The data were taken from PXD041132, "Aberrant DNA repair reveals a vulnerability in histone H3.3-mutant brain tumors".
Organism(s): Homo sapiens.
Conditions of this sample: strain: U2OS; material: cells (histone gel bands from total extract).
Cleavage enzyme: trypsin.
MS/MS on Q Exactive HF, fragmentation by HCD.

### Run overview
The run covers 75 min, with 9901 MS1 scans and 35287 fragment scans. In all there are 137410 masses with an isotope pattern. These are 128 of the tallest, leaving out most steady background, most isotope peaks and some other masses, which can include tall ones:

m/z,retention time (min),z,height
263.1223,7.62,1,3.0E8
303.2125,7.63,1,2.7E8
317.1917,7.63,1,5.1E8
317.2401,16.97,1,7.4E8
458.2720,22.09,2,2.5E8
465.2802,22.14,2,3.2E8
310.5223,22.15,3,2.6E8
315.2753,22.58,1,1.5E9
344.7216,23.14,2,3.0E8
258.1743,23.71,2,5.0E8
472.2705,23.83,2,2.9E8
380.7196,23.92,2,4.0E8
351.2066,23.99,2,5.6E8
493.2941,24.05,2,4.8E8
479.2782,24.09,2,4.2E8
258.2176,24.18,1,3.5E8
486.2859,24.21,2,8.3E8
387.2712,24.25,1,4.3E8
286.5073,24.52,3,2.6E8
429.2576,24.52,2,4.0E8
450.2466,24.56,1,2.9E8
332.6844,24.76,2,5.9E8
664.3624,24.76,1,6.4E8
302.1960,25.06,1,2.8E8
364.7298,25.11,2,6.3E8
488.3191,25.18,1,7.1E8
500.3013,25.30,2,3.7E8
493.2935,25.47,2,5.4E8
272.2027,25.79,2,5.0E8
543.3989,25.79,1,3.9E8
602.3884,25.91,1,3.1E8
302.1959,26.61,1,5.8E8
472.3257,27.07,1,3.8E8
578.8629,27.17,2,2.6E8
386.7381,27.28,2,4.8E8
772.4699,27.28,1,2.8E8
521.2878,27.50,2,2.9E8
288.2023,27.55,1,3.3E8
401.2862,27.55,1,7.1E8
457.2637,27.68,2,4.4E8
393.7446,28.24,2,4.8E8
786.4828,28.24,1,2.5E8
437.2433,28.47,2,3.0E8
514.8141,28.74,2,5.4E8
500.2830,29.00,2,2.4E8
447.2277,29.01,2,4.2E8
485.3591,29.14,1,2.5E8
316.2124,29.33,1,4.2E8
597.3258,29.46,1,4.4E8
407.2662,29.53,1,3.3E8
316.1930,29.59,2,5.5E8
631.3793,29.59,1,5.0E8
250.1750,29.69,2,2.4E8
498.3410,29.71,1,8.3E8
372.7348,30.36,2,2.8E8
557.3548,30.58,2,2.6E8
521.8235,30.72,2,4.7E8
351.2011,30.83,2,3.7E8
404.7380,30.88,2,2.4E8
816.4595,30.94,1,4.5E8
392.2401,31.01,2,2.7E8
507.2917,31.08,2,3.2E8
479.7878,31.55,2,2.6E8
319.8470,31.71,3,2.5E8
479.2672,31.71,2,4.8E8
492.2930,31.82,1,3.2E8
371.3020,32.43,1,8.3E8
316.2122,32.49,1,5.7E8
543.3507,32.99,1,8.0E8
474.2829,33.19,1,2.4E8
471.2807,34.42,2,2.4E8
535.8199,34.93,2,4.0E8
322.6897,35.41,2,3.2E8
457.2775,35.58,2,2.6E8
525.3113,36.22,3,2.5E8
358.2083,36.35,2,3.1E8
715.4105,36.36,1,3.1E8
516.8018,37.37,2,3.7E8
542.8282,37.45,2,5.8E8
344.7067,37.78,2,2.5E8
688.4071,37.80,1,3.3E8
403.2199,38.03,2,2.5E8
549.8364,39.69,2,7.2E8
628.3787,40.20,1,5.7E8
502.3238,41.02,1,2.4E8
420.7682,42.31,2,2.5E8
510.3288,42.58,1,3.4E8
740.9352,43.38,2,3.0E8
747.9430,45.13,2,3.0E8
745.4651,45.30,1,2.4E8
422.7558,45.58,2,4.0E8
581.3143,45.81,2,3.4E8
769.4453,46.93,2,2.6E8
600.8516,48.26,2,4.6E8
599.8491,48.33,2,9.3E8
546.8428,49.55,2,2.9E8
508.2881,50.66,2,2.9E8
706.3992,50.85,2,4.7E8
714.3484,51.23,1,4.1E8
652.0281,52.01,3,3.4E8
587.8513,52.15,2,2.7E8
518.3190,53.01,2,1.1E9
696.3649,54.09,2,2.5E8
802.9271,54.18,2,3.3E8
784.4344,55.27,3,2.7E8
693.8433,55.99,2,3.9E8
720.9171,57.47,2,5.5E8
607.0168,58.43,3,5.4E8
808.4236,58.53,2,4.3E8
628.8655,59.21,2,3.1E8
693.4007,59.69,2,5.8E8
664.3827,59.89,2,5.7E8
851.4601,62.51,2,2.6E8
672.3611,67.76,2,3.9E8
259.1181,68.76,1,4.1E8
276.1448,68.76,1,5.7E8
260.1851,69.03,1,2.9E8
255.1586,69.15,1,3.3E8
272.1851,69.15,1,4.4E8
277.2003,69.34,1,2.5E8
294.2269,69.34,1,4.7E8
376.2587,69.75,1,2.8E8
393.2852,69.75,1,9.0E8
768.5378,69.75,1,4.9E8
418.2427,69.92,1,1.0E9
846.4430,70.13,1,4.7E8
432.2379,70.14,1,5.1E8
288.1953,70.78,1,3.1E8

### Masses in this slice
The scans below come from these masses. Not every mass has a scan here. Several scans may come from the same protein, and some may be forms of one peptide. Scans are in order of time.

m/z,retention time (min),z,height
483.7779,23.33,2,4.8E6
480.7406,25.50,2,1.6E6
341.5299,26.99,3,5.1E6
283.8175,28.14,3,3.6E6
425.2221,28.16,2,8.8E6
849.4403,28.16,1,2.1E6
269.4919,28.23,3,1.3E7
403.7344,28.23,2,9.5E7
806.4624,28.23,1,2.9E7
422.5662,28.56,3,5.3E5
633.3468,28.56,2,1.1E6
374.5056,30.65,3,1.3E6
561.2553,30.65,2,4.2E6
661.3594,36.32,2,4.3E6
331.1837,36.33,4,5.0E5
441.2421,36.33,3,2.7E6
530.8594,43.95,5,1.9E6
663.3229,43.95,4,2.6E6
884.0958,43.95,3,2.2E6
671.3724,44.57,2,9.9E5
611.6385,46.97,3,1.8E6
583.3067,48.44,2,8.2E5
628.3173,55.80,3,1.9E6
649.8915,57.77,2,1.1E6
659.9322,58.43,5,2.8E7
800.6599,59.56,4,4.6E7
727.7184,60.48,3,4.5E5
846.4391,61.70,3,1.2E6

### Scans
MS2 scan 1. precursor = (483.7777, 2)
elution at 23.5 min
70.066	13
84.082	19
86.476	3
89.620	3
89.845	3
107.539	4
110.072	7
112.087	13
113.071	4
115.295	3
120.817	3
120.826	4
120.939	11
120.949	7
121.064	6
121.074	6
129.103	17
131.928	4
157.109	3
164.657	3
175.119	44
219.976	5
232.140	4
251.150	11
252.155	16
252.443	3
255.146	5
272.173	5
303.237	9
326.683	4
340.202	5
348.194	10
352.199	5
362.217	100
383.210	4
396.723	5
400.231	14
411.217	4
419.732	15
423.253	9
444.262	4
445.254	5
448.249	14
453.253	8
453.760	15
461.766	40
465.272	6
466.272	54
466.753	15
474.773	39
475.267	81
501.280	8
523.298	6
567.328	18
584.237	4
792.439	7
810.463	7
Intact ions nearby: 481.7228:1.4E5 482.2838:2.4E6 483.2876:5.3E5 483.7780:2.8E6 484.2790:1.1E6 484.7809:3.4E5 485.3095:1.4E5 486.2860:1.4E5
Suggested sequence: KDRTPPPR (high, 99%)
Source protein: Putative ribosomal protein eS26-like (RPS26P11, Q5JNZ5) (or a close relative)
Identified fragments:
* 70.07 = immonium P
* 84.08 = immonium K-NH3
* 112.09 = immonium R-NH3
* 157.11 = y1-H2O
* 175.12 = y1
* 255.15 = y2-NH3
* 272.17 = y2
* 348.19 = b6²⁺
* 352.20 = y3-NH3
* 362.22 = y6²⁺
* 396.72 = b7²⁺
* 400.23 = b3
* 411.22 = y7-NH3²⁺
* 419.73 = y7²⁺
* 474.77 = parent-H2O²⁺
* 475.27 = parent-NH3²⁺
* 501.28 = b4
* 567.33 = y5
* 792.44 = b7

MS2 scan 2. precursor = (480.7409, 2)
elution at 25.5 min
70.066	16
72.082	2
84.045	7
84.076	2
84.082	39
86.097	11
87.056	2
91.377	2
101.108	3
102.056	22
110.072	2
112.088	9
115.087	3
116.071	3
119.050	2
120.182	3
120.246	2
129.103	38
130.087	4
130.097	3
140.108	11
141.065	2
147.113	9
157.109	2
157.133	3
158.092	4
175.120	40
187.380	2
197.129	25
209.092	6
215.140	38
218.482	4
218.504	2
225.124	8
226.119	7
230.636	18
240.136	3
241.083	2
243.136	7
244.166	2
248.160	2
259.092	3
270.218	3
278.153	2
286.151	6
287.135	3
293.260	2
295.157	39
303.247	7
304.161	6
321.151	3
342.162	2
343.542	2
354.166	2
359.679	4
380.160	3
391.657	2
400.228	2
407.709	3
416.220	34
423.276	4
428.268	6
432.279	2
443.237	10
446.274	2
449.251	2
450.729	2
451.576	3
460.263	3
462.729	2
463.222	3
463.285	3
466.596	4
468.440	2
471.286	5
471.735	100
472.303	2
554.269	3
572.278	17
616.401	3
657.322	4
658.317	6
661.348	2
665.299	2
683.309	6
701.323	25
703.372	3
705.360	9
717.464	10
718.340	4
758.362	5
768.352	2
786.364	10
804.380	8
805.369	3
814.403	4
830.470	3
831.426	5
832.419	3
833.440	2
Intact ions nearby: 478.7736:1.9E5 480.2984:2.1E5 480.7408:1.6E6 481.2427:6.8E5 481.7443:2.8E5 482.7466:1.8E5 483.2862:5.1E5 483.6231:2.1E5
Suggested sequence: EIEERER (medium, 70%) or ELEERER (very low, 30%)
Source protein: Eukaryotic translation initiation factor 3 subunit A (EIF3A, Q14152) (or a close relative)
Identified fragments (first sequence):
* 84.05 = immonium E-H2O
* 86.10 = immonium L/I
* 102.06 = a1
* 112.09 = immonium R-NH3
* 157.11 = y1-H2O
* 158.09 = y1-NH3
* 175.12 = y1
* 215.14 = a2
* 225.12 = b2-H2O
* 241.08 = int. EE-H2O
* 243.14 = b2
* 259.09 = int. EE
* 286.15 = y2-H2O
* 287.14 = y2-NH3
* 295.16 = y4²⁺
* 304.16 = y2
* 354.17 = b3-H2O
* 359.68 = y5²⁺
* 407.71 = y6-NH3²⁺
* 416.22 = y6²⁺
* 443.24 = y3-NH3
* 460.26 = y3
* 471.74 = parent-H2O²⁺
* 572.28 = y4-NH3
* 657.32 = b5
* 701.32 = y5-NH3
* 768.35 = b6-H2O
* 786.36 = b6
* 814.40 = y6-NH3
* 831.43 = y6

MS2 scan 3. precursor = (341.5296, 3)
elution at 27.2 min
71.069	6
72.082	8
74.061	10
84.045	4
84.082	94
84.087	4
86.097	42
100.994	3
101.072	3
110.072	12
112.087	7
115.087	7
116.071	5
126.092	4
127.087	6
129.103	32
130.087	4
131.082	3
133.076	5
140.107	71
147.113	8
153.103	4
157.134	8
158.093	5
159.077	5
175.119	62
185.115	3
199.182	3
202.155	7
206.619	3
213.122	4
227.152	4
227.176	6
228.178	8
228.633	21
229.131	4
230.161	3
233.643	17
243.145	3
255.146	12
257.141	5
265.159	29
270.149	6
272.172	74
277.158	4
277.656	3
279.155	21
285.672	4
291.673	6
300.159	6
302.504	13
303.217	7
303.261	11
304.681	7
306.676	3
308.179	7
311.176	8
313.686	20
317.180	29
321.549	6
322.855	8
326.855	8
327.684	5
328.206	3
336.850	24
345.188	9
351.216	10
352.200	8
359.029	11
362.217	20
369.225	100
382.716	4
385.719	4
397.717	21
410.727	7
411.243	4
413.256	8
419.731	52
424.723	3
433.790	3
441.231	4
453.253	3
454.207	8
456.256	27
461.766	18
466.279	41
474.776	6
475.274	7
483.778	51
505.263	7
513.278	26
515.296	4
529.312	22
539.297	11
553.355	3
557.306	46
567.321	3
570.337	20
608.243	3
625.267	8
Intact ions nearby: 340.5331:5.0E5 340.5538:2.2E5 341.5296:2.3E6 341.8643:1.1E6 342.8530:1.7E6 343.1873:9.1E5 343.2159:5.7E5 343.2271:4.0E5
Relative to scan 1, this peptide measures about 56.03 Da heavier. The peaks in common include that scan's y1, y2, y5, y6²⁺ and y7²⁺. Shifted by that mass: scan 1's b3 to 456.26, b4 to 557.31.
Suggested sequence: (prop)-KDRTPPPR (medium, 70%) or K(prop)DRTPPPR (very low, 20%)
Source protein: Putative ribosomal protein eS26-like (RPS26P11, Q5JNZ5) (or a close relative)
Identified fragments (first sequence):
* 74.06 = immonium T
* 84.08 = immonium K-NH3
* 112.09 = immonium R-NH3
* 157.13 = a1
* 158.09 = y1-NH3
* 175.12 = y1
* 185.12 = y3²⁺
* 228.63 = b3²⁺
* 233.64 = y4²⁺
* 255.15 = y2-NH3
* 270.15 = b4-H2O²⁺
* 272.17 = y2
* 279.16 = b4²⁺
* 300.16 = b2
* 327.68 = b5²⁺
* 351.22 = y3-H2O
* 352.20 = y3-NH3
* 362.22 = y6²⁺
* 369.23 = y3
* 410.73 = y7-H2O²⁺
* 419.73 = y7²⁺
* 456.26 = b3
* 466.28 = y4
* 529.31 = a4
* 539.30 = b4-H2O
* 557.31 = b4
* 567.32 = y5

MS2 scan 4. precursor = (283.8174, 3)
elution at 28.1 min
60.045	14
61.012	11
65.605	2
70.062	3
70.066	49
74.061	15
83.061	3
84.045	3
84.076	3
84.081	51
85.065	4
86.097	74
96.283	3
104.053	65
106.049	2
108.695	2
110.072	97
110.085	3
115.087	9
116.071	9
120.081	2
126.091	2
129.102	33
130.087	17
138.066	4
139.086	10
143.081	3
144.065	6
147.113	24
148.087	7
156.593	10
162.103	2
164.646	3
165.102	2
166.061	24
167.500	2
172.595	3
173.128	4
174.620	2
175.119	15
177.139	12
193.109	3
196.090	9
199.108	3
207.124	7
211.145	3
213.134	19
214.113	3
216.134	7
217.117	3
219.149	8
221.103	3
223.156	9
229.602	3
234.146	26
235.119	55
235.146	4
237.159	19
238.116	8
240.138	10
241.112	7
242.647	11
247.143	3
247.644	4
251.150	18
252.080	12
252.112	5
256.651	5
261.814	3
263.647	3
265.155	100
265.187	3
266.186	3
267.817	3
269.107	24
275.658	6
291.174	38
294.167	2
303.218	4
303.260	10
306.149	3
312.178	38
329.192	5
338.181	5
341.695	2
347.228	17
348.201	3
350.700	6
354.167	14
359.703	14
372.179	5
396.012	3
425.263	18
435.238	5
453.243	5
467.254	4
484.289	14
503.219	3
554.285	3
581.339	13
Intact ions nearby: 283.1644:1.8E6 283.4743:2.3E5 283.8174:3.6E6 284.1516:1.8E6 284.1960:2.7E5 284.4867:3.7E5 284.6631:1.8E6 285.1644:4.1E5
Suggested sequence: MHPHLSK (high, 99%)
Source protein: RNA-binding protein with serine-rich domain 1 (RNPS1, Q15287)
Identified fragments:
* 60.05 = immonium S
* 70.07 = immonium P
* 74.06 = y1²⁺
* 84.08 = immonium K-NH3
* 86.10 = immonium L/I
* 104.05 = immonium M
* 110.07 = immonium H
* 129.10 = y1-H2O
* 130.09 = y1-NH3
* 147.11 = y1
* 207.12 = int. HP-CO
* 216.13 = y2-H2O
* 217.12 = y2-NH3
* 223.16 = int. HL-CO
* 234.15 = y2
* 235.12 = int. HP
* 240.14 = y6³⁺
* 241.11 = a2
* 242.65 = y4²⁺
* 251.15 = int. HL
* 252.11 = b4²⁺
* 269.11 = b2
* 291.17 = y5²⁺
* 338.18 = int. HLS
* 347.23 = y3
* 348.20 = int. PHL
* 350.70 = y6-H2O²⁺
* 359.70 = y6²⁺
* 372.18 = int. HPH
* 435.24 = int. PHLS
* 484.29 = y4
* 503.22 = b4
* 581.34 = y5

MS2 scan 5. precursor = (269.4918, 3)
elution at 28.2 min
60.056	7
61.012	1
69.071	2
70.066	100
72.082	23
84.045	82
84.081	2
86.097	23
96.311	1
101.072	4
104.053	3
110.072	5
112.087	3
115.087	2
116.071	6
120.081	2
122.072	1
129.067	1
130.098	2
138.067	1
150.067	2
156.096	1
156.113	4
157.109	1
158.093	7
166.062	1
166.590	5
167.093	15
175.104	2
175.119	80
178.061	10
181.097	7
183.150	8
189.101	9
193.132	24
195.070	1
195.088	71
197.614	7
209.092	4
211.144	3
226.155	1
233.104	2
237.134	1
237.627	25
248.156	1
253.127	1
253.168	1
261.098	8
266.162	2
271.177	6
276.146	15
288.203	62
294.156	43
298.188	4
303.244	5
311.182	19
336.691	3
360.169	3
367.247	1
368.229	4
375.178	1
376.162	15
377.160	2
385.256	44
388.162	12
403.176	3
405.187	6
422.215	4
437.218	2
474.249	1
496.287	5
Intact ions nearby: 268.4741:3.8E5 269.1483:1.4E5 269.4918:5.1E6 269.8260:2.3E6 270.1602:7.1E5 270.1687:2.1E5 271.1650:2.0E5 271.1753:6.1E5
Suggested sequence: GHVQPIR (fairly high, 95%)
Source protein: Putative ribosomal protein eS26-like (RPS26P11, Q5JNZ5) (or a close relative)
Identified fragments:
* 70.07 = immonium P
* 72.08 = immonium V
* 84.05 = immonium Q-NH3
* 86.10 = immonium L/I
* 101.07 = immonium Q
* 110.07 = immonium H
* 112.09 = immonium R-NH3
* 157.11 = y1-H2O
* 158.09 = y1-NH3
* 167.09 = a2
* 175.12 = y1
* 183.15 = int. PI-CO
* 193.13 = y3²⁺
* 195.09 = b2
* 211.14 = int. PI
* 237.13 = int. HV
* 266.16 = a3
* 271.18 = y2-NH3
* 276.15 = b3-H2O
* 288.20 = y2
* 294.16 = b3
* 367.25 = y3-H2O
* 368.23 = y3-NH3
* 385.26 = y3
* 405.19 = b4-NH3
* 422.22 = b4
* 496.29 = y4-NH3

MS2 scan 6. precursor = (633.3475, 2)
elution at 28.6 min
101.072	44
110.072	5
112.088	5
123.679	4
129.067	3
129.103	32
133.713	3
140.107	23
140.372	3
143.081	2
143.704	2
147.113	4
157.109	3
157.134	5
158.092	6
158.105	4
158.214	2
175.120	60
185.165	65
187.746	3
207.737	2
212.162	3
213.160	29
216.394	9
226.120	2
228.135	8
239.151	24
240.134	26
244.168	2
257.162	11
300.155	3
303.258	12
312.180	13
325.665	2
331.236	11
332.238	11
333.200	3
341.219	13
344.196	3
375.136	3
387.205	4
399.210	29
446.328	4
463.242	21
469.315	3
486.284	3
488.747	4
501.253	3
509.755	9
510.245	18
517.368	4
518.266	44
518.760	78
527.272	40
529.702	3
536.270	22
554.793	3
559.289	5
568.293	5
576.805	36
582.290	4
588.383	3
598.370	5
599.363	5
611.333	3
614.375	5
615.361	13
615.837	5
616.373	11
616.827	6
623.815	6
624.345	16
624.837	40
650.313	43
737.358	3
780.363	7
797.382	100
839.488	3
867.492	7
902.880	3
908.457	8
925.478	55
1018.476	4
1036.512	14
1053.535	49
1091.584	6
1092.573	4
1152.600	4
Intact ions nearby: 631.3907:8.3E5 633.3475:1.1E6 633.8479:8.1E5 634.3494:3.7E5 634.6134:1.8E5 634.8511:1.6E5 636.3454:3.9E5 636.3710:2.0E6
Suggested sequence: LVQKFNHSHR (high, 99%)
Source protein: NSFL1 cofactor p47 (NSFL1C, Q9UNZ2)
Identified fragments:
* 101.07 = immonium Q
* 110.07 = immonium H
* 112.09 = immonium R-NH3
* 157.11 = y1-H2O
* 158.09 = y1-NH3
* 175.12 = y1
* 185.17 = a2
* 213.16 = b2
* 228.14 = int. VQ
* 257.16 = int. QK
* 312.18 = y2
* 341.22 = b3
* 399.21 = y3
* 463.24 = y7²⁺
* 469.32 = b4
* 518.76 = y8-NH3²⁺
* 527.27 = y8²⁺
* 536.27 = y4
* 568.29 = y9-NH3²⁺
* 576.81 = y9²⁺
* 598.37 = b5-H2O
* 624.35 = parent-H2O²⁺
* 624.84 = parent-NH3²⁺
* 650.31 = y5
* 797.38 = y6
* 839.49 = a7
* 867.49 = b7
* 908.46 = y7-NH3
* 925.48 = y7
* 1036.51 = y8-NH3
* 1053.54 = y8
* 1091.58 = b9
* 1152.60 = y9

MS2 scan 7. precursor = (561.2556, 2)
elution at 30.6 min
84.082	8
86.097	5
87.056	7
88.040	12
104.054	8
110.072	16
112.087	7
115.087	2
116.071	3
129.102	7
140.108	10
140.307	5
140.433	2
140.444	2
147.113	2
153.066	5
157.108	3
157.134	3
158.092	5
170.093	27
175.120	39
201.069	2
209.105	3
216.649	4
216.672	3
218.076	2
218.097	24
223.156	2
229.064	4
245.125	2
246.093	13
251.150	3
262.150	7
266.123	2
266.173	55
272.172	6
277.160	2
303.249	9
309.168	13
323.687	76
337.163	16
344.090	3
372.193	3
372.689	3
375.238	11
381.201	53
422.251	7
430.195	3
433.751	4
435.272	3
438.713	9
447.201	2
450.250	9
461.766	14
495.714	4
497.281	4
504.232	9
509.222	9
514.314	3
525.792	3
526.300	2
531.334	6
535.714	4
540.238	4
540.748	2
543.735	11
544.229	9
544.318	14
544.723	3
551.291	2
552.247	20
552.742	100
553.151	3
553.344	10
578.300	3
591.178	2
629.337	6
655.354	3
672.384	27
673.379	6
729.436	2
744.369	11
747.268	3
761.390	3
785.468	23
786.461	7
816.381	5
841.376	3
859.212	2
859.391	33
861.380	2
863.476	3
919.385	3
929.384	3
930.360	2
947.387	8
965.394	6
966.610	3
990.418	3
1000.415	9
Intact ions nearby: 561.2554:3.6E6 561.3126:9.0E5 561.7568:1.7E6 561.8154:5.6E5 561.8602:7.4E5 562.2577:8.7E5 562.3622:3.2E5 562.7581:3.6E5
Suggested sequence: NMDDDRLSR (high, 99%)
Source protein: Eukaryotic translation initiation factor 3 subunit A (EIF3A, Q14152)
Identified fragments:
* 86.10 = immonium L/I
* 87.06 = a1
* 88.04 = immonium D
* 104.05 = immonium M
* 112.09 = immonium R-NH3
* 157.11 = y1-H2O
* 158.09 = y1-NH3
* 175.12 = y1
* 218.10 = a2
* 229.06 = b2-NH3
* 245.13 = y2-NH3
* 246.09 = b2
* 262.15 = y2
* 266.17 = y4²⁺
* 323.69 = y5²⁺
* 344.09 = b3-NH3
* 372.19 = y6-H2O²⁺
* 372.69 = y6-NH3²⁺
* 375.24 = y3
* 381.20 = y6²⁺
* 430.20 = y7-NH3²⁺
* 438.71 = y7²⁺
* 495.71 = y8-NH3²⁺
* 504.23 = y8²⁺
* 514.31 = y4-NH3
* 531.33 = y4
* 552.25 = parent-H2O²⁺
* 552.74 = parent-NH3²⁺
* 591.18 = b5
* 629.34 = y5-NH3
* 744.37 = y6-NH3
* 747.27 = b6
* 761.39 = y6
* 859.39 = y7-NH3
* 929.38 = b8-H2O
* 930.36 = b8-NH3
* 947.39 = b8
* 990.42 = y8-NH3

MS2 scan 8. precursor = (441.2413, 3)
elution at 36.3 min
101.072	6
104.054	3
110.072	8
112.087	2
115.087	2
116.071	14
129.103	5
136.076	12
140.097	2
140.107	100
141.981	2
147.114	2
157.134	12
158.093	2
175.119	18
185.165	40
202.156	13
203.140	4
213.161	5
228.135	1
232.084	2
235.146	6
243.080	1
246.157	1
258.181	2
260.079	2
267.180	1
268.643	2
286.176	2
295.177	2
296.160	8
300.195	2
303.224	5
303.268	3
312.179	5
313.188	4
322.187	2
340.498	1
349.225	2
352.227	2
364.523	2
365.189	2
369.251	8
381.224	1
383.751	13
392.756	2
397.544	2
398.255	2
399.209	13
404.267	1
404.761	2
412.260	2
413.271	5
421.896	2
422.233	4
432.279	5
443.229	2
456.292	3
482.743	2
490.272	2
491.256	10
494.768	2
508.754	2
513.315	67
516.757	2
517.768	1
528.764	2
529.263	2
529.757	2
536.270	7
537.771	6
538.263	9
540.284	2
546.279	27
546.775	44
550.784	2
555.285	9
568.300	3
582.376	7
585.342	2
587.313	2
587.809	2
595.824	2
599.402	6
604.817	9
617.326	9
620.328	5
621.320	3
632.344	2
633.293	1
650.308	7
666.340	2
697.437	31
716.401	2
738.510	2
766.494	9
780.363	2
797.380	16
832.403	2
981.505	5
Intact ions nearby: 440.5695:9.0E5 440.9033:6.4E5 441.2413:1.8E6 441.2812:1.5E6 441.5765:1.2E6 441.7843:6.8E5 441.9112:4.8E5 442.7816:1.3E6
Compared with scan 6, the neutral mass is about 56.02 Da heavier. Recurring here: that scan's b2, y1, y2, y3, y4, y5 and y6. Moved by the same mass, divided by the ion's charge: scan 6's y7 to 981.51, y7²⁺ to 491.26, y8²⁺ to 555.29, y9²⁺ to 604.82.
Suggested sequence: LVQK(prop)FNHSHR (fairly high, 90%)
Source protein: NSFL1 cofactor p47 (NSFL1C, Q9UNZ2)
Identified fragments:
* 101.07 = immonium Q
* 110.07 = immonium H
* 112.09 = immonium R-NH3
* 158.09 = y1-NH3
* 175.12 = y1
* 185.17 = a2
* 213.16 = b2
* 268.64 = y4²⁺
* 312.18 = y2
* 399.21 = y3
* 482.74 = y7-NH3²⁺
* 491.26 = y7²⁺
* 536.27 = y4
* 546.28 = y8-H2O²⁺
* 546.78 = y8-NH3²⁺
* 555.29 = y8²⁺
* 604.82 = y9²⁺
* 633.29 = y5-NH3
* 650.31 = y5
* 780.36 = y6-NH3
* 797.38 = y6
* 981.51 = y7

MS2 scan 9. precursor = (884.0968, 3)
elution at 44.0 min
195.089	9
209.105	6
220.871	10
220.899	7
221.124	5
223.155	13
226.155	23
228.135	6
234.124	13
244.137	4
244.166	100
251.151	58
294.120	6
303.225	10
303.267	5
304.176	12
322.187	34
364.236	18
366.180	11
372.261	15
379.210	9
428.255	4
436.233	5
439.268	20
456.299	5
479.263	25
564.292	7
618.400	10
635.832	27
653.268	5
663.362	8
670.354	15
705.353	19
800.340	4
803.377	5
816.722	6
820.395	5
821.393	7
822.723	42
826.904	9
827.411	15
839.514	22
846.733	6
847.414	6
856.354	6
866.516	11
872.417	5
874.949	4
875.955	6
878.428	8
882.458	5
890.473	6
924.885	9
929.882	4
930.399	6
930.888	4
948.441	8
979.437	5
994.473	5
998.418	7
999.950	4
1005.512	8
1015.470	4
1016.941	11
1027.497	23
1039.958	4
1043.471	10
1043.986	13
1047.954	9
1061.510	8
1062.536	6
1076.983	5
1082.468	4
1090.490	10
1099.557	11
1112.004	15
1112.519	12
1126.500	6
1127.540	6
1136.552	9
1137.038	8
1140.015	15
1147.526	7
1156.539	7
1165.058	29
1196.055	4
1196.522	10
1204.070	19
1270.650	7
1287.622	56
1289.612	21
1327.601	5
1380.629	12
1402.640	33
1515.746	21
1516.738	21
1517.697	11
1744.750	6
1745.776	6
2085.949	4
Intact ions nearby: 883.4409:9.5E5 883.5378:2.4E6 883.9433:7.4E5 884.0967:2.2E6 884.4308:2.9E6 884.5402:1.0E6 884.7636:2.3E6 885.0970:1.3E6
Suggested sequence: LAHGGQVNLDMEDHRDEDFVKPK (fairly high, 95%)
Source protein: NSFL1 cofactor p47 (NSFL1C, Q9UNZ2)
Identified fragments:
* 226.16 = y2-H2O
* 244.17 = y2
* 304.18 = b3-H2O
* 322.19 = b3
* 372.26 = y3
* 379.21 = b4
* 436.23 = b5
* 564.29 = b6
* 618.40 = y5
* 635.83 = y10²⁺
* 663.36 = b7
* 822.72 = y21³⁺
* 878.43 = parent-NH3³⁺
* 890.47 = b9
* 994.47 = y16²⁺
* 1005.51 = b10
* 1016.94 = b18²⁺
* 1043.99 = y17²⁺
* 1090.49 = b19²⁺
* 1127.54 = y19-H2O²⁺
* 1136.55 = b11
* 1140.02 = b20²⁺
* 1156.54 = y20-NH3²⁺
* 1165.06 = y20²⁺
* 1204.07 = b21²⁺
* 1270.65 = y10
* 1380.63 = b13
* 1517.70 = b14

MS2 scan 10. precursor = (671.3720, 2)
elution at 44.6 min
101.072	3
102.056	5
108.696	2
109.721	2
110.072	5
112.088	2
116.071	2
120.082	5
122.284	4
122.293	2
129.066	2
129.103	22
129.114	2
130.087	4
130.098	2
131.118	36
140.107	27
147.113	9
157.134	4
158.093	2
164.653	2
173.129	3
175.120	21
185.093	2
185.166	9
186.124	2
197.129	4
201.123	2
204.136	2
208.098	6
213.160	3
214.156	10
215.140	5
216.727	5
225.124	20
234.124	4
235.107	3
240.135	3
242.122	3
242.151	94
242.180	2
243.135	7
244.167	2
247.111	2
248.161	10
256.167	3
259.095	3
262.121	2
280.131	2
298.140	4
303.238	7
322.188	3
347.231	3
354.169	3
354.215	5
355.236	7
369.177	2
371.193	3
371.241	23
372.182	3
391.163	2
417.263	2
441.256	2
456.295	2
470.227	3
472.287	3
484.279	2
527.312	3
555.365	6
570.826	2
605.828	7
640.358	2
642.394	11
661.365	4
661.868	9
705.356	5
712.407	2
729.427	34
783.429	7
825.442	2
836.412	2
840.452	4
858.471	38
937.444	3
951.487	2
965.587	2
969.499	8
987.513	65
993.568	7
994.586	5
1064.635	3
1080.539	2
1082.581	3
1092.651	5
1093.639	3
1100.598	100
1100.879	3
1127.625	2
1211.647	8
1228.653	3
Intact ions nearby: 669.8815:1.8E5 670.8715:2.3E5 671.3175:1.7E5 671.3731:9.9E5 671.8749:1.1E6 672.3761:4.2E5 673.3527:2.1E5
Suggested sequence: LQIEESSK(prop)PVR (fairly high, 90%)
Source protein: General transcription factor IIF subunit 2 (GTF2F2, P13984)
Identified fragments:
* 101.07 = immonium Q
* 102.06 = immonium E
* 112.09 = immonium R-NH3
* 129.11 = immonium R
* 158.09 = y1-NH3
* 175.12 = y1
* 197.13 = int. PV
* 214.16 = a2
* 215.14 = int. IE-CO
* 225.12 = b2-NH3
* 242.15 = b2
* 243.14 = int. IE
* 259.10 = int. EE
* 354.22 = y3-NH3
* 355.24 = b3
* 371.19 = int. QIE
* 371.24 = y3
* 484.28 = b4
* 555.37 = y4
* 605.83 = y10-H2O²⁺
* 642.39 = y5
* 712.41 = y6-NH3
* 729.43 = y6
* 840.45 = y7-H2O
* 858.47 = y7
* 969.50 = y8-H2O
* 987.51 = y8
* 1082.58 = y9-H2O
* 1100.60 = y9
* 1228.65 = y10

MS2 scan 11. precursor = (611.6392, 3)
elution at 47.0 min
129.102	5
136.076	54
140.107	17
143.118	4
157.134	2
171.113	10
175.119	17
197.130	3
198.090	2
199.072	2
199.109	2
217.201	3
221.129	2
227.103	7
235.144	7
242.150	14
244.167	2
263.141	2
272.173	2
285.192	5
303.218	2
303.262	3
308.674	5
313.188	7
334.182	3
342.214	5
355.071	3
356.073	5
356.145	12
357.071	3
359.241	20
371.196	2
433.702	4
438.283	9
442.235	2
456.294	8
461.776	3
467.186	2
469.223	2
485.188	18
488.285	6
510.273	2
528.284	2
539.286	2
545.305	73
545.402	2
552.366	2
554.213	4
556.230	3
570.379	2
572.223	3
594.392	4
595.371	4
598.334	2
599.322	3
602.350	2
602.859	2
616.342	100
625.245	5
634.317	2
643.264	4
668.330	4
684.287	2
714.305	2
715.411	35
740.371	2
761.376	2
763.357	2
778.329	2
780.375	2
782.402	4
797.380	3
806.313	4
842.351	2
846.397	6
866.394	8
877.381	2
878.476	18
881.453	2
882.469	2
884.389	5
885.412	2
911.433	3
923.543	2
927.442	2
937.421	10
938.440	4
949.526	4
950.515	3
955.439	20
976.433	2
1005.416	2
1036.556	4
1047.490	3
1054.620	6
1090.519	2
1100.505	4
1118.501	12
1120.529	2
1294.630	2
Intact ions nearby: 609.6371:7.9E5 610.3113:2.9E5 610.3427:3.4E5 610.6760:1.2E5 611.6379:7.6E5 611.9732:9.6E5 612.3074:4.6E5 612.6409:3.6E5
Suggested sequence: LGAAPEEESAYVAGEK(prop)R (fairly high, 90%)
Source protein: NSFL1 cofactor p47 (NSFL1C, Q9UNZ2)
Identified fragments:
* 136.08 = immonium Y
* 143.12 = a2
* 171.11 = b2
* 175.12 = y1
* 199.11 = int. PE-CO
* 227.10 = int. PE
* 235.14 = int. YV-CO
* 242.15 = b3
* 263.14 = int. YV
* 285.19 = a4
* 308.67 = y5²⁺
* 313.19 = b4
* 342.21 = y2-NH3
* 356.15 = int. PEE
* 359.24 = y2
* 371.20 = int. GEK(prop)
* 485.19 = int. PEEE
* 488.29 = y3
* 528.28 = y4-NH3
* 539.29 = b6
* 545.31 = y4
* 572.22 = int. PEEES
* 598.33 = y5-H2O
* 599.32 = y5-NH3
* 616.34 = y5
* 668.33 = b7
* 715.41 = y6
* 866.39 = b9-H2O
* 878.48 = y7
* 927.44 = a10
* 937.42 = b10-H2O
* 955.44 = b10
* 1118.50 = b11
* 1294.63 = y11

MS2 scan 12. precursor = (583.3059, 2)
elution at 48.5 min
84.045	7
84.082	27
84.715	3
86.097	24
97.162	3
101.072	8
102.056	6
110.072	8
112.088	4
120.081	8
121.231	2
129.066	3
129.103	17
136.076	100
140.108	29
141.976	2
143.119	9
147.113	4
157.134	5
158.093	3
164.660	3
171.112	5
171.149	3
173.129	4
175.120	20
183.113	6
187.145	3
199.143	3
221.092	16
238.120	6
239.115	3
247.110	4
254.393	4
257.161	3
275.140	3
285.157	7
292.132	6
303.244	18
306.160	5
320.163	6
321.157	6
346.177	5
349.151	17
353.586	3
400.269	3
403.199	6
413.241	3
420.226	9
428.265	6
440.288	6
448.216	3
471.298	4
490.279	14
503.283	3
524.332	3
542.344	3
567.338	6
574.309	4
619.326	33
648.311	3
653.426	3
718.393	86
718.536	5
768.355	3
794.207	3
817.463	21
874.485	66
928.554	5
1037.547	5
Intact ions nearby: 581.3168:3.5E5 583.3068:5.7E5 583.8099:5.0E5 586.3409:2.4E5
Suggested sequence: GAYGVVEK(prop)MR (fairly high, 90%)
Source protein: Dual specificity mitogen-activated protein kinase kinase 6 (MAP2K6, P52564)
Identified fragments:
* 84.05 = immonium E-H2O
* 101.07 = a2
* 102.06 = immonium E
* 112.09 = immonium R-NH3
* 129.07 = b2
* 136.08 = immonium Y
* 158.09 = y1-NH3
* 171.15 = int. VV-CO
* 175.12 = y1
* 199.14 = int. VV
* 221.09 = int. YG
* 292.13 = b3
* 306.16 = y2
* 320.16 = int. YGV
* 321.16 = a4
* 349.15 = b4
* 413.24 = int. VEK(prop)
* 420.23 = a5
* 448.22 = b5
* 490.28 = y3
* 574.31 = parent-H2O²⁺
* 619.33 = y4
* 718.39 = y5
* 817.46 = y6
* 874.49 = y7
* 1037.55 = y8

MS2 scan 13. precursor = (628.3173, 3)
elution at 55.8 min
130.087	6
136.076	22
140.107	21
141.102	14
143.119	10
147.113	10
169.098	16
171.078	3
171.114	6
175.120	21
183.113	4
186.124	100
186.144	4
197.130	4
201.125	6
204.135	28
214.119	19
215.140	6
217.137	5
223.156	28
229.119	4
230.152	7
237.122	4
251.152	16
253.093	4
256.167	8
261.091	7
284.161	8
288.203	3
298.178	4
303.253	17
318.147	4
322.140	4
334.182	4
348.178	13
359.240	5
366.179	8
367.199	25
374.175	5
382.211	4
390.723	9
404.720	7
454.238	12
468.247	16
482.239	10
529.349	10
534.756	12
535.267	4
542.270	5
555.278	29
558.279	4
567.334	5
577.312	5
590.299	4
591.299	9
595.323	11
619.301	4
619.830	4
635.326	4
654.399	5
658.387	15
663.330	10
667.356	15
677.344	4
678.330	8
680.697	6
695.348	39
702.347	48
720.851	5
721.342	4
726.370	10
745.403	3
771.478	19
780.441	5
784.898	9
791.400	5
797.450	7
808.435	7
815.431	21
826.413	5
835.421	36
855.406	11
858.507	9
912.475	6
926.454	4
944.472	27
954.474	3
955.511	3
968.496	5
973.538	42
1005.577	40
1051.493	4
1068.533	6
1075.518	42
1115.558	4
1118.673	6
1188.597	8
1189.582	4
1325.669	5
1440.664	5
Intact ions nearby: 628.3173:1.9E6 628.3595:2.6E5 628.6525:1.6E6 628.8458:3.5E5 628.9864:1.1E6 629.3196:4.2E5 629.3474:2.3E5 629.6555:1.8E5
Suggested sequence: NVTKDHIMEIFSTYGK (high, 99%)
Source protein: RNA-binding protein with serine-rich domain 1 (RNPS1, Q15287)
Identified fragments:
* 130.09 = y1-NH3
* 136.08 = immonium Y
* 147.11 = y1
* 183.11 = int. VT-H2O
* 186.12 = a2
* 201.13 = int. VT
* 204.14 = y2
* 214.12 = b2
* 223.16 = int. HI-CO
* 230.15 = int. TK
* 251.15 = int. HI
* 253.09 = int. DH
* 261.09 = int. ME
* 322.14 = int. TYG
* 348.18 = b6²⁺
* 366.18 = int. DHI
* 367.20 = y3
* 374.18 = int. IME
* 404.72 = b7²⁺
* 468.25 = y4
* 482.24 = int. TKDH
* 534.76 = b9²⁺
* 555.28 = y5
* 591.30 = b10²⁺
* 663.33 = y11²⁺
* 667.36 = a6
* 677.34 = b6-H2O
* 678.33 = b6-NH3
* 695.35 = b6
* 702.35 = y6
* 720.85 = y12²⁺
* 780.44 = a7
* 784.90 = y13²⁺
* 791.40 = b7-NH3
* 808.44 = b7
* 815.43 = y7
* 826.41 = y14-H2O²⁺
* 835.42 = y14²⁺
* 926.45 = y8-H2O
* 944.47 = y8
* 1051.49 = b9-NH3
* 1068.53 = b9
* 1075.52 = y9
* 1188.60 = y10
* 1325.67 = y11
* 1440.66 = y12

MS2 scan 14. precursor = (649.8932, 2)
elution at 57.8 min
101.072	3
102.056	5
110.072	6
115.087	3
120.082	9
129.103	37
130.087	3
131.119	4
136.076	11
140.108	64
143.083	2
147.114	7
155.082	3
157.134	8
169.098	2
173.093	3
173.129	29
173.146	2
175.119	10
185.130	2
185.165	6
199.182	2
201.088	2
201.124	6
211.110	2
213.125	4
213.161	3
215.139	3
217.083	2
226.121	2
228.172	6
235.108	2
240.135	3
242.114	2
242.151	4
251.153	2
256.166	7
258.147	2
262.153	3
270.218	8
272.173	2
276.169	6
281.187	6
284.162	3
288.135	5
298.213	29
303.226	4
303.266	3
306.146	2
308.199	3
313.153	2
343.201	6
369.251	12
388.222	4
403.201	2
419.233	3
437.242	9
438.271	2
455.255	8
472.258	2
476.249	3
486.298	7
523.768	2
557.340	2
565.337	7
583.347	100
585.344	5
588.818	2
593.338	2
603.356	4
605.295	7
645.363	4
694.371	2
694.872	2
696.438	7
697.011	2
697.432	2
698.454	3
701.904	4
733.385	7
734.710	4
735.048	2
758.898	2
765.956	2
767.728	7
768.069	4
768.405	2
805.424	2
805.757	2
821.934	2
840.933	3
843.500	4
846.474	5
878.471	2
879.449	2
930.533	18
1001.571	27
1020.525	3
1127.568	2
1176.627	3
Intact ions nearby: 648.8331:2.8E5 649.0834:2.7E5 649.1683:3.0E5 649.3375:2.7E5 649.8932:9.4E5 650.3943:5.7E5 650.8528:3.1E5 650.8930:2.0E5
Suggested sequence: IK(prop)ASFIPPLEK (fairly high, 90%)
Source protein: Pigment epithelium-derived factor (SERPINF1, Q95121, Bos taurus), a common contaminant
Identified fragments:
* 102.06 = immonium E
* 120.08 = immonium F
* 129.10 = y1-H2O
* 130.09 = y1-NH3
* 147.11 = y1
* 258.15 = y2-H2O
* 270.22 = a2
* 281.19 = b2-NH3
* 288.14 = int. ASF-H2O
* 298.21 = b2
* 306.15 = int. ASF
* 308.20 = int. IPP
* 343.20 = int. K(prop)AS
* 369.25 = b3
* 419.23 = int. ASFI
* 437.24 = int. PPLE
* 438.27 = b4-H2O
* 486.30 = y4
* 565.34 = y5-H2O
* 583.35 = y5
* 585.34 = b5-H2O
* 603.36 = b5
* 696.44 = y6
* 843.50 = y7
* 930.53 = y8
* 1001.57 = y9

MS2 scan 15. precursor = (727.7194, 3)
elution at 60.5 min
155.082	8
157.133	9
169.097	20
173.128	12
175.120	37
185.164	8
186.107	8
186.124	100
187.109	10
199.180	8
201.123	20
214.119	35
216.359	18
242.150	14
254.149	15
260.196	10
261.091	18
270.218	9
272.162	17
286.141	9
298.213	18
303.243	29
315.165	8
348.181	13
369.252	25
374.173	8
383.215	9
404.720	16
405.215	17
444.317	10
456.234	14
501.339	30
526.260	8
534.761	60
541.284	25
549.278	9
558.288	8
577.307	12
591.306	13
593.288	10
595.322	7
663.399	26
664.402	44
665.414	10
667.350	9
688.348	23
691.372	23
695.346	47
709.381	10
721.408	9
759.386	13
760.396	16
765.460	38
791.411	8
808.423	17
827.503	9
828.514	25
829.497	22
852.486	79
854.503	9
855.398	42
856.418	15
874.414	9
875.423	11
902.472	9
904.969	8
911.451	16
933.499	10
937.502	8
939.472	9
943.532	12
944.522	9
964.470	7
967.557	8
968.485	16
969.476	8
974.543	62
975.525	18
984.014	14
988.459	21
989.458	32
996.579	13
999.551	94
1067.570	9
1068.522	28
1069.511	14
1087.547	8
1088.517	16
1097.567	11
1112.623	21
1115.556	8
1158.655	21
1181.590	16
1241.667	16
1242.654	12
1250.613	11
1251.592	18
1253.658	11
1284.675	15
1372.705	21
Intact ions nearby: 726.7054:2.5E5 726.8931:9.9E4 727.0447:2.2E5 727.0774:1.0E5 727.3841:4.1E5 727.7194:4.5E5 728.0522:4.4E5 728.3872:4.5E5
Suggested sequence: NVTKDHIMEIFSTYGK(prop)IK with an M+1 precursor (medium, 80%) or NVTKDHIMEIFSTYGKIK(prop) with an M+1 precursor (very low, 5%)
Source protein: RNA-binding protein with serine-rich domain 1 (RNPS1, Q15287)
Identified fragments (first sequence):
* 173.13 = int. VT-CO
* 186.12 = a2
* 201.12 = int. VT
* 214.12 = b2
* 242.15 = int. GK(prop)
* 260.20 = y2
* 261.09 = int. ME
* 270.22 = int. K(prop)I-CO
* 298.21 = int. K(prop)I
* 315.17 = b3
* 348.18 = b6²⁺
* 374.17 = int. IME
* 404.72 = b7²⁺
* 405.22 = int. YGK(prop)
* 444.32 = y3
* 501.34 = y4
* 534.76 = b9²⁺
* 558.29 = b5
* 591.31 = b10²⁺
* 664.40 = y5
* 667.35 = a6
* 695.35 = b6
* 765.46 = y6
* 791.41 = b7-NH3
* 808.42 = b7
* 852.49 = y7
* 933.50 = y15²⁺
* 939.47 = b8
* 984.01 = y16²⁺
* 999.55 = y8
* 1068.52 = b9
* 1112.62 = y9
* 1181.59 = b10
* 1241.67 = y10
* 1372.71 = y11

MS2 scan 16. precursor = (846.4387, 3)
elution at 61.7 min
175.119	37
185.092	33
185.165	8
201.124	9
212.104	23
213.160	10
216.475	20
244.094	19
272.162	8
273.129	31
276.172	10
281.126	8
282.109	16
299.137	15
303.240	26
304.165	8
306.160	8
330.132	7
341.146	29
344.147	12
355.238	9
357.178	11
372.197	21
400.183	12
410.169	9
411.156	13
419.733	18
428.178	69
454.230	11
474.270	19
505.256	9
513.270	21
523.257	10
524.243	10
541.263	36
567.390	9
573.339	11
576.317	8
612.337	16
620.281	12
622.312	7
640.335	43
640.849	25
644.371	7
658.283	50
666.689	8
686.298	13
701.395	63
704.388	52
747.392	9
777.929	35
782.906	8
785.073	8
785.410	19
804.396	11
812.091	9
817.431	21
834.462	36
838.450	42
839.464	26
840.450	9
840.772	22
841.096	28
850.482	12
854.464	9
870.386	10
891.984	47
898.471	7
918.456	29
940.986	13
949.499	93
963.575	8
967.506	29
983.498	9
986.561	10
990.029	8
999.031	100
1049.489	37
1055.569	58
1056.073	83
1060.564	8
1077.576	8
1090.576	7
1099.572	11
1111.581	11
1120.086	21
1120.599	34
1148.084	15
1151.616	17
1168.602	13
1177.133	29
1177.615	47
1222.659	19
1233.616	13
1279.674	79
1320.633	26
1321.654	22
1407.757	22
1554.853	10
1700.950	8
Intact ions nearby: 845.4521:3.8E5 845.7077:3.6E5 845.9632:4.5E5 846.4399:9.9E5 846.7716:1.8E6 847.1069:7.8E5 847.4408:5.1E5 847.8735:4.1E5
Suggested sequence: SPNELVDDLFKGAK(prop)EHGAVAVER (fairly high, 90%)
Source protein: NSFL1 cofactor p47 (NSFL1C, Q9UNZ2)
Identified fragments:
* 175.12 = y1
* 185.09 = b2
* 185.17 = int. LV-CO
* 212.10 = int. PN
* 213.16 = int. LV
* 244.09 = int. NE
* 276.17 = int. FK
* 281.13 = b3-H2O
* 282.11 = b3-NH3
* 299.14 = b3
* 304.17 = y2
* 330.13 = int. VDD
* 341.15 = int. PNE
* 344.15 = int. DDL
* 357.18 = int. NEL
* 400.18 = a4
* 410.17 = b4-H2O
* 411.16 = b4-NH3
* 419.73 = y8²⁺
* 428.18 = b4
* 454.23 = int. PNEL
* 474.27 = y4
* 513.27 = a5
* 523.26 = b5-H2O
* 524.24 = b5-NH3
* 541.26 = b5
* 573.34 = y5
* 576.32 = y10²⁺
* 612.34 = a6
* 622.31 = b6-H2O
* 640.34 = b6
* 644.37 = y6
* 701.40 = y7
* 704.39 = y13²⁺
* 777.93 = y14²⁺
* 817.43 = y22³⁺
* 834.46 = y15²⁺
* 838.45 = y8
* 840.45 = parent-H2O³⁺
* 840.77 = parent-NH3³⁺
* 870.39 = b8
* 891.98 = y16²⁺
* 940.99 = y17-NH3²⁺
* 949.50 = y17²⁺
* 967.51 = y9
* 990.03 = y18-H2O²⁺
* 999.03 = y18²⁺
* 1055.57 = y19²⁺
* 1056.07 = y19²⁺+i
* 1111.58 = y20-NH3²⁺
* 1120.09 = y20²⁺
* 1151.62 = y10
* 1168.60 = y21-NH3²⁺
* 1177.13 = y21²⁺
* 1222.66 = y11
* 1279.67 = y12
* 1407.76 = y13
* 1554.85 = y14

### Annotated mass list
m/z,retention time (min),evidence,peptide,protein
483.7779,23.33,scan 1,KDRTPPPR,RPS26P11 (or a close relative)
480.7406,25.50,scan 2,EIEERER (I or L uncertain),EIF3A (or a close relative)
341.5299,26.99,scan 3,(prop)-KDRTPPPR (site uncertain),RPS26P11 (or a close relative)
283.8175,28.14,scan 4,MHPHLSK,RNPS1
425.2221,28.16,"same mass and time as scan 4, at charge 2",MHPHLSK,RNPS1
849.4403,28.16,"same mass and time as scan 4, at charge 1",MHPHLSK,RNPS1
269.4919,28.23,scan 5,GHVQPIR,RPS26P11 (or a close relative)
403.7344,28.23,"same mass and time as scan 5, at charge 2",GHVQPIR,RPS26P11 (or a close relative)
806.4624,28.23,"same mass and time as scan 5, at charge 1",GHVQPIR,RPS26P11 (or a close relative)
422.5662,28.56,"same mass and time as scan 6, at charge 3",LVQKFNHSHR,NSFL1C
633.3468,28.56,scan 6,LVQKFNHSHR,NSFL1C
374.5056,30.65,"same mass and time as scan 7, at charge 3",NMDDDRLSR,EIF3A
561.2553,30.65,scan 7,NMDDDRLSR,EIF3A
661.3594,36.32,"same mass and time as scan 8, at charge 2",LVQK(prop)FNHSHR,NSFL1C
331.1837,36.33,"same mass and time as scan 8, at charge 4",LVQK(prop)FNHSHR,NSFL1C
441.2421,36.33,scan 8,LVQK(prop)FNHSHR,NSFL1C
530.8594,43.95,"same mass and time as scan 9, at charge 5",LAHGGQVNLDMEDHRDEDFVKPK,NSFL1C
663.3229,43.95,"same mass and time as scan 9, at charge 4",LAHGGQVNLDMEDHRDEDFVKPK,NSFL1C
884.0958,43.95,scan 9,LAHGGQVNLDMEDHRDEDFVKPK,NSFL1C
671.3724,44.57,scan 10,LQIEESSK(prop)PVR,GTF2F2
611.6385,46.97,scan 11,LGAAPEEESAYVAGEK(prop)R,NSFL1C
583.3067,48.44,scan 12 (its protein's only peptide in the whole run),GAYGVVEK(prop)MR,MAP2K6 (rests on one peptide)
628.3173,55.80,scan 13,NVTKDHIMEIFSTYGK,RNPS1
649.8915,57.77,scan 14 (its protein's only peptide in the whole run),IK(prop)ASFIPPLEK,"SERPINF1 of Bos taurus, a contaminant (rests on one peptide)"
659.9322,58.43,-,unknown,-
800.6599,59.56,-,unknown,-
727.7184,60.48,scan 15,NVTKDHIMEIFSTYGK(prop)IK with an M+1 precursor (site uncertain),RNPS1
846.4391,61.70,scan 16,SPNELVDDLFKGAK(prop)EHGAVAVER,NSFL1C

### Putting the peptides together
- Scans 1, 3 and 5: 2 peptides of Putative ribosomal protein eS26-like (RPS26P11, Q5JNZ5). These scans cover residues 16-22 and 93-100 of its 115 residues. Each could also come from a close relative.
- Scans 2 and 7: 2 peptides of Eukaryotic translation initiation factor 3 subunit A (EIF3A, Q14152). These scans cover residues 864-870 and 1142-1150 of its 1382 residues. 1 of the peptides could also come from a close relative.
- Scans 4, 13 and 15: 3 peptides of RNA-binding protein with serine-rich domain 1 (RNPS1, Q15287). These scans cover residues 171-188 and 197-203 of its 305 residues.
- Scans 6, 8, 9, 11 and 16: 4 peptides of NSFL1 cofactor p47 (NSFL1C, Q9UNZ2). These scans cover residues 114-136, 157-173, 225-247 and 308-317 of its 370 residues.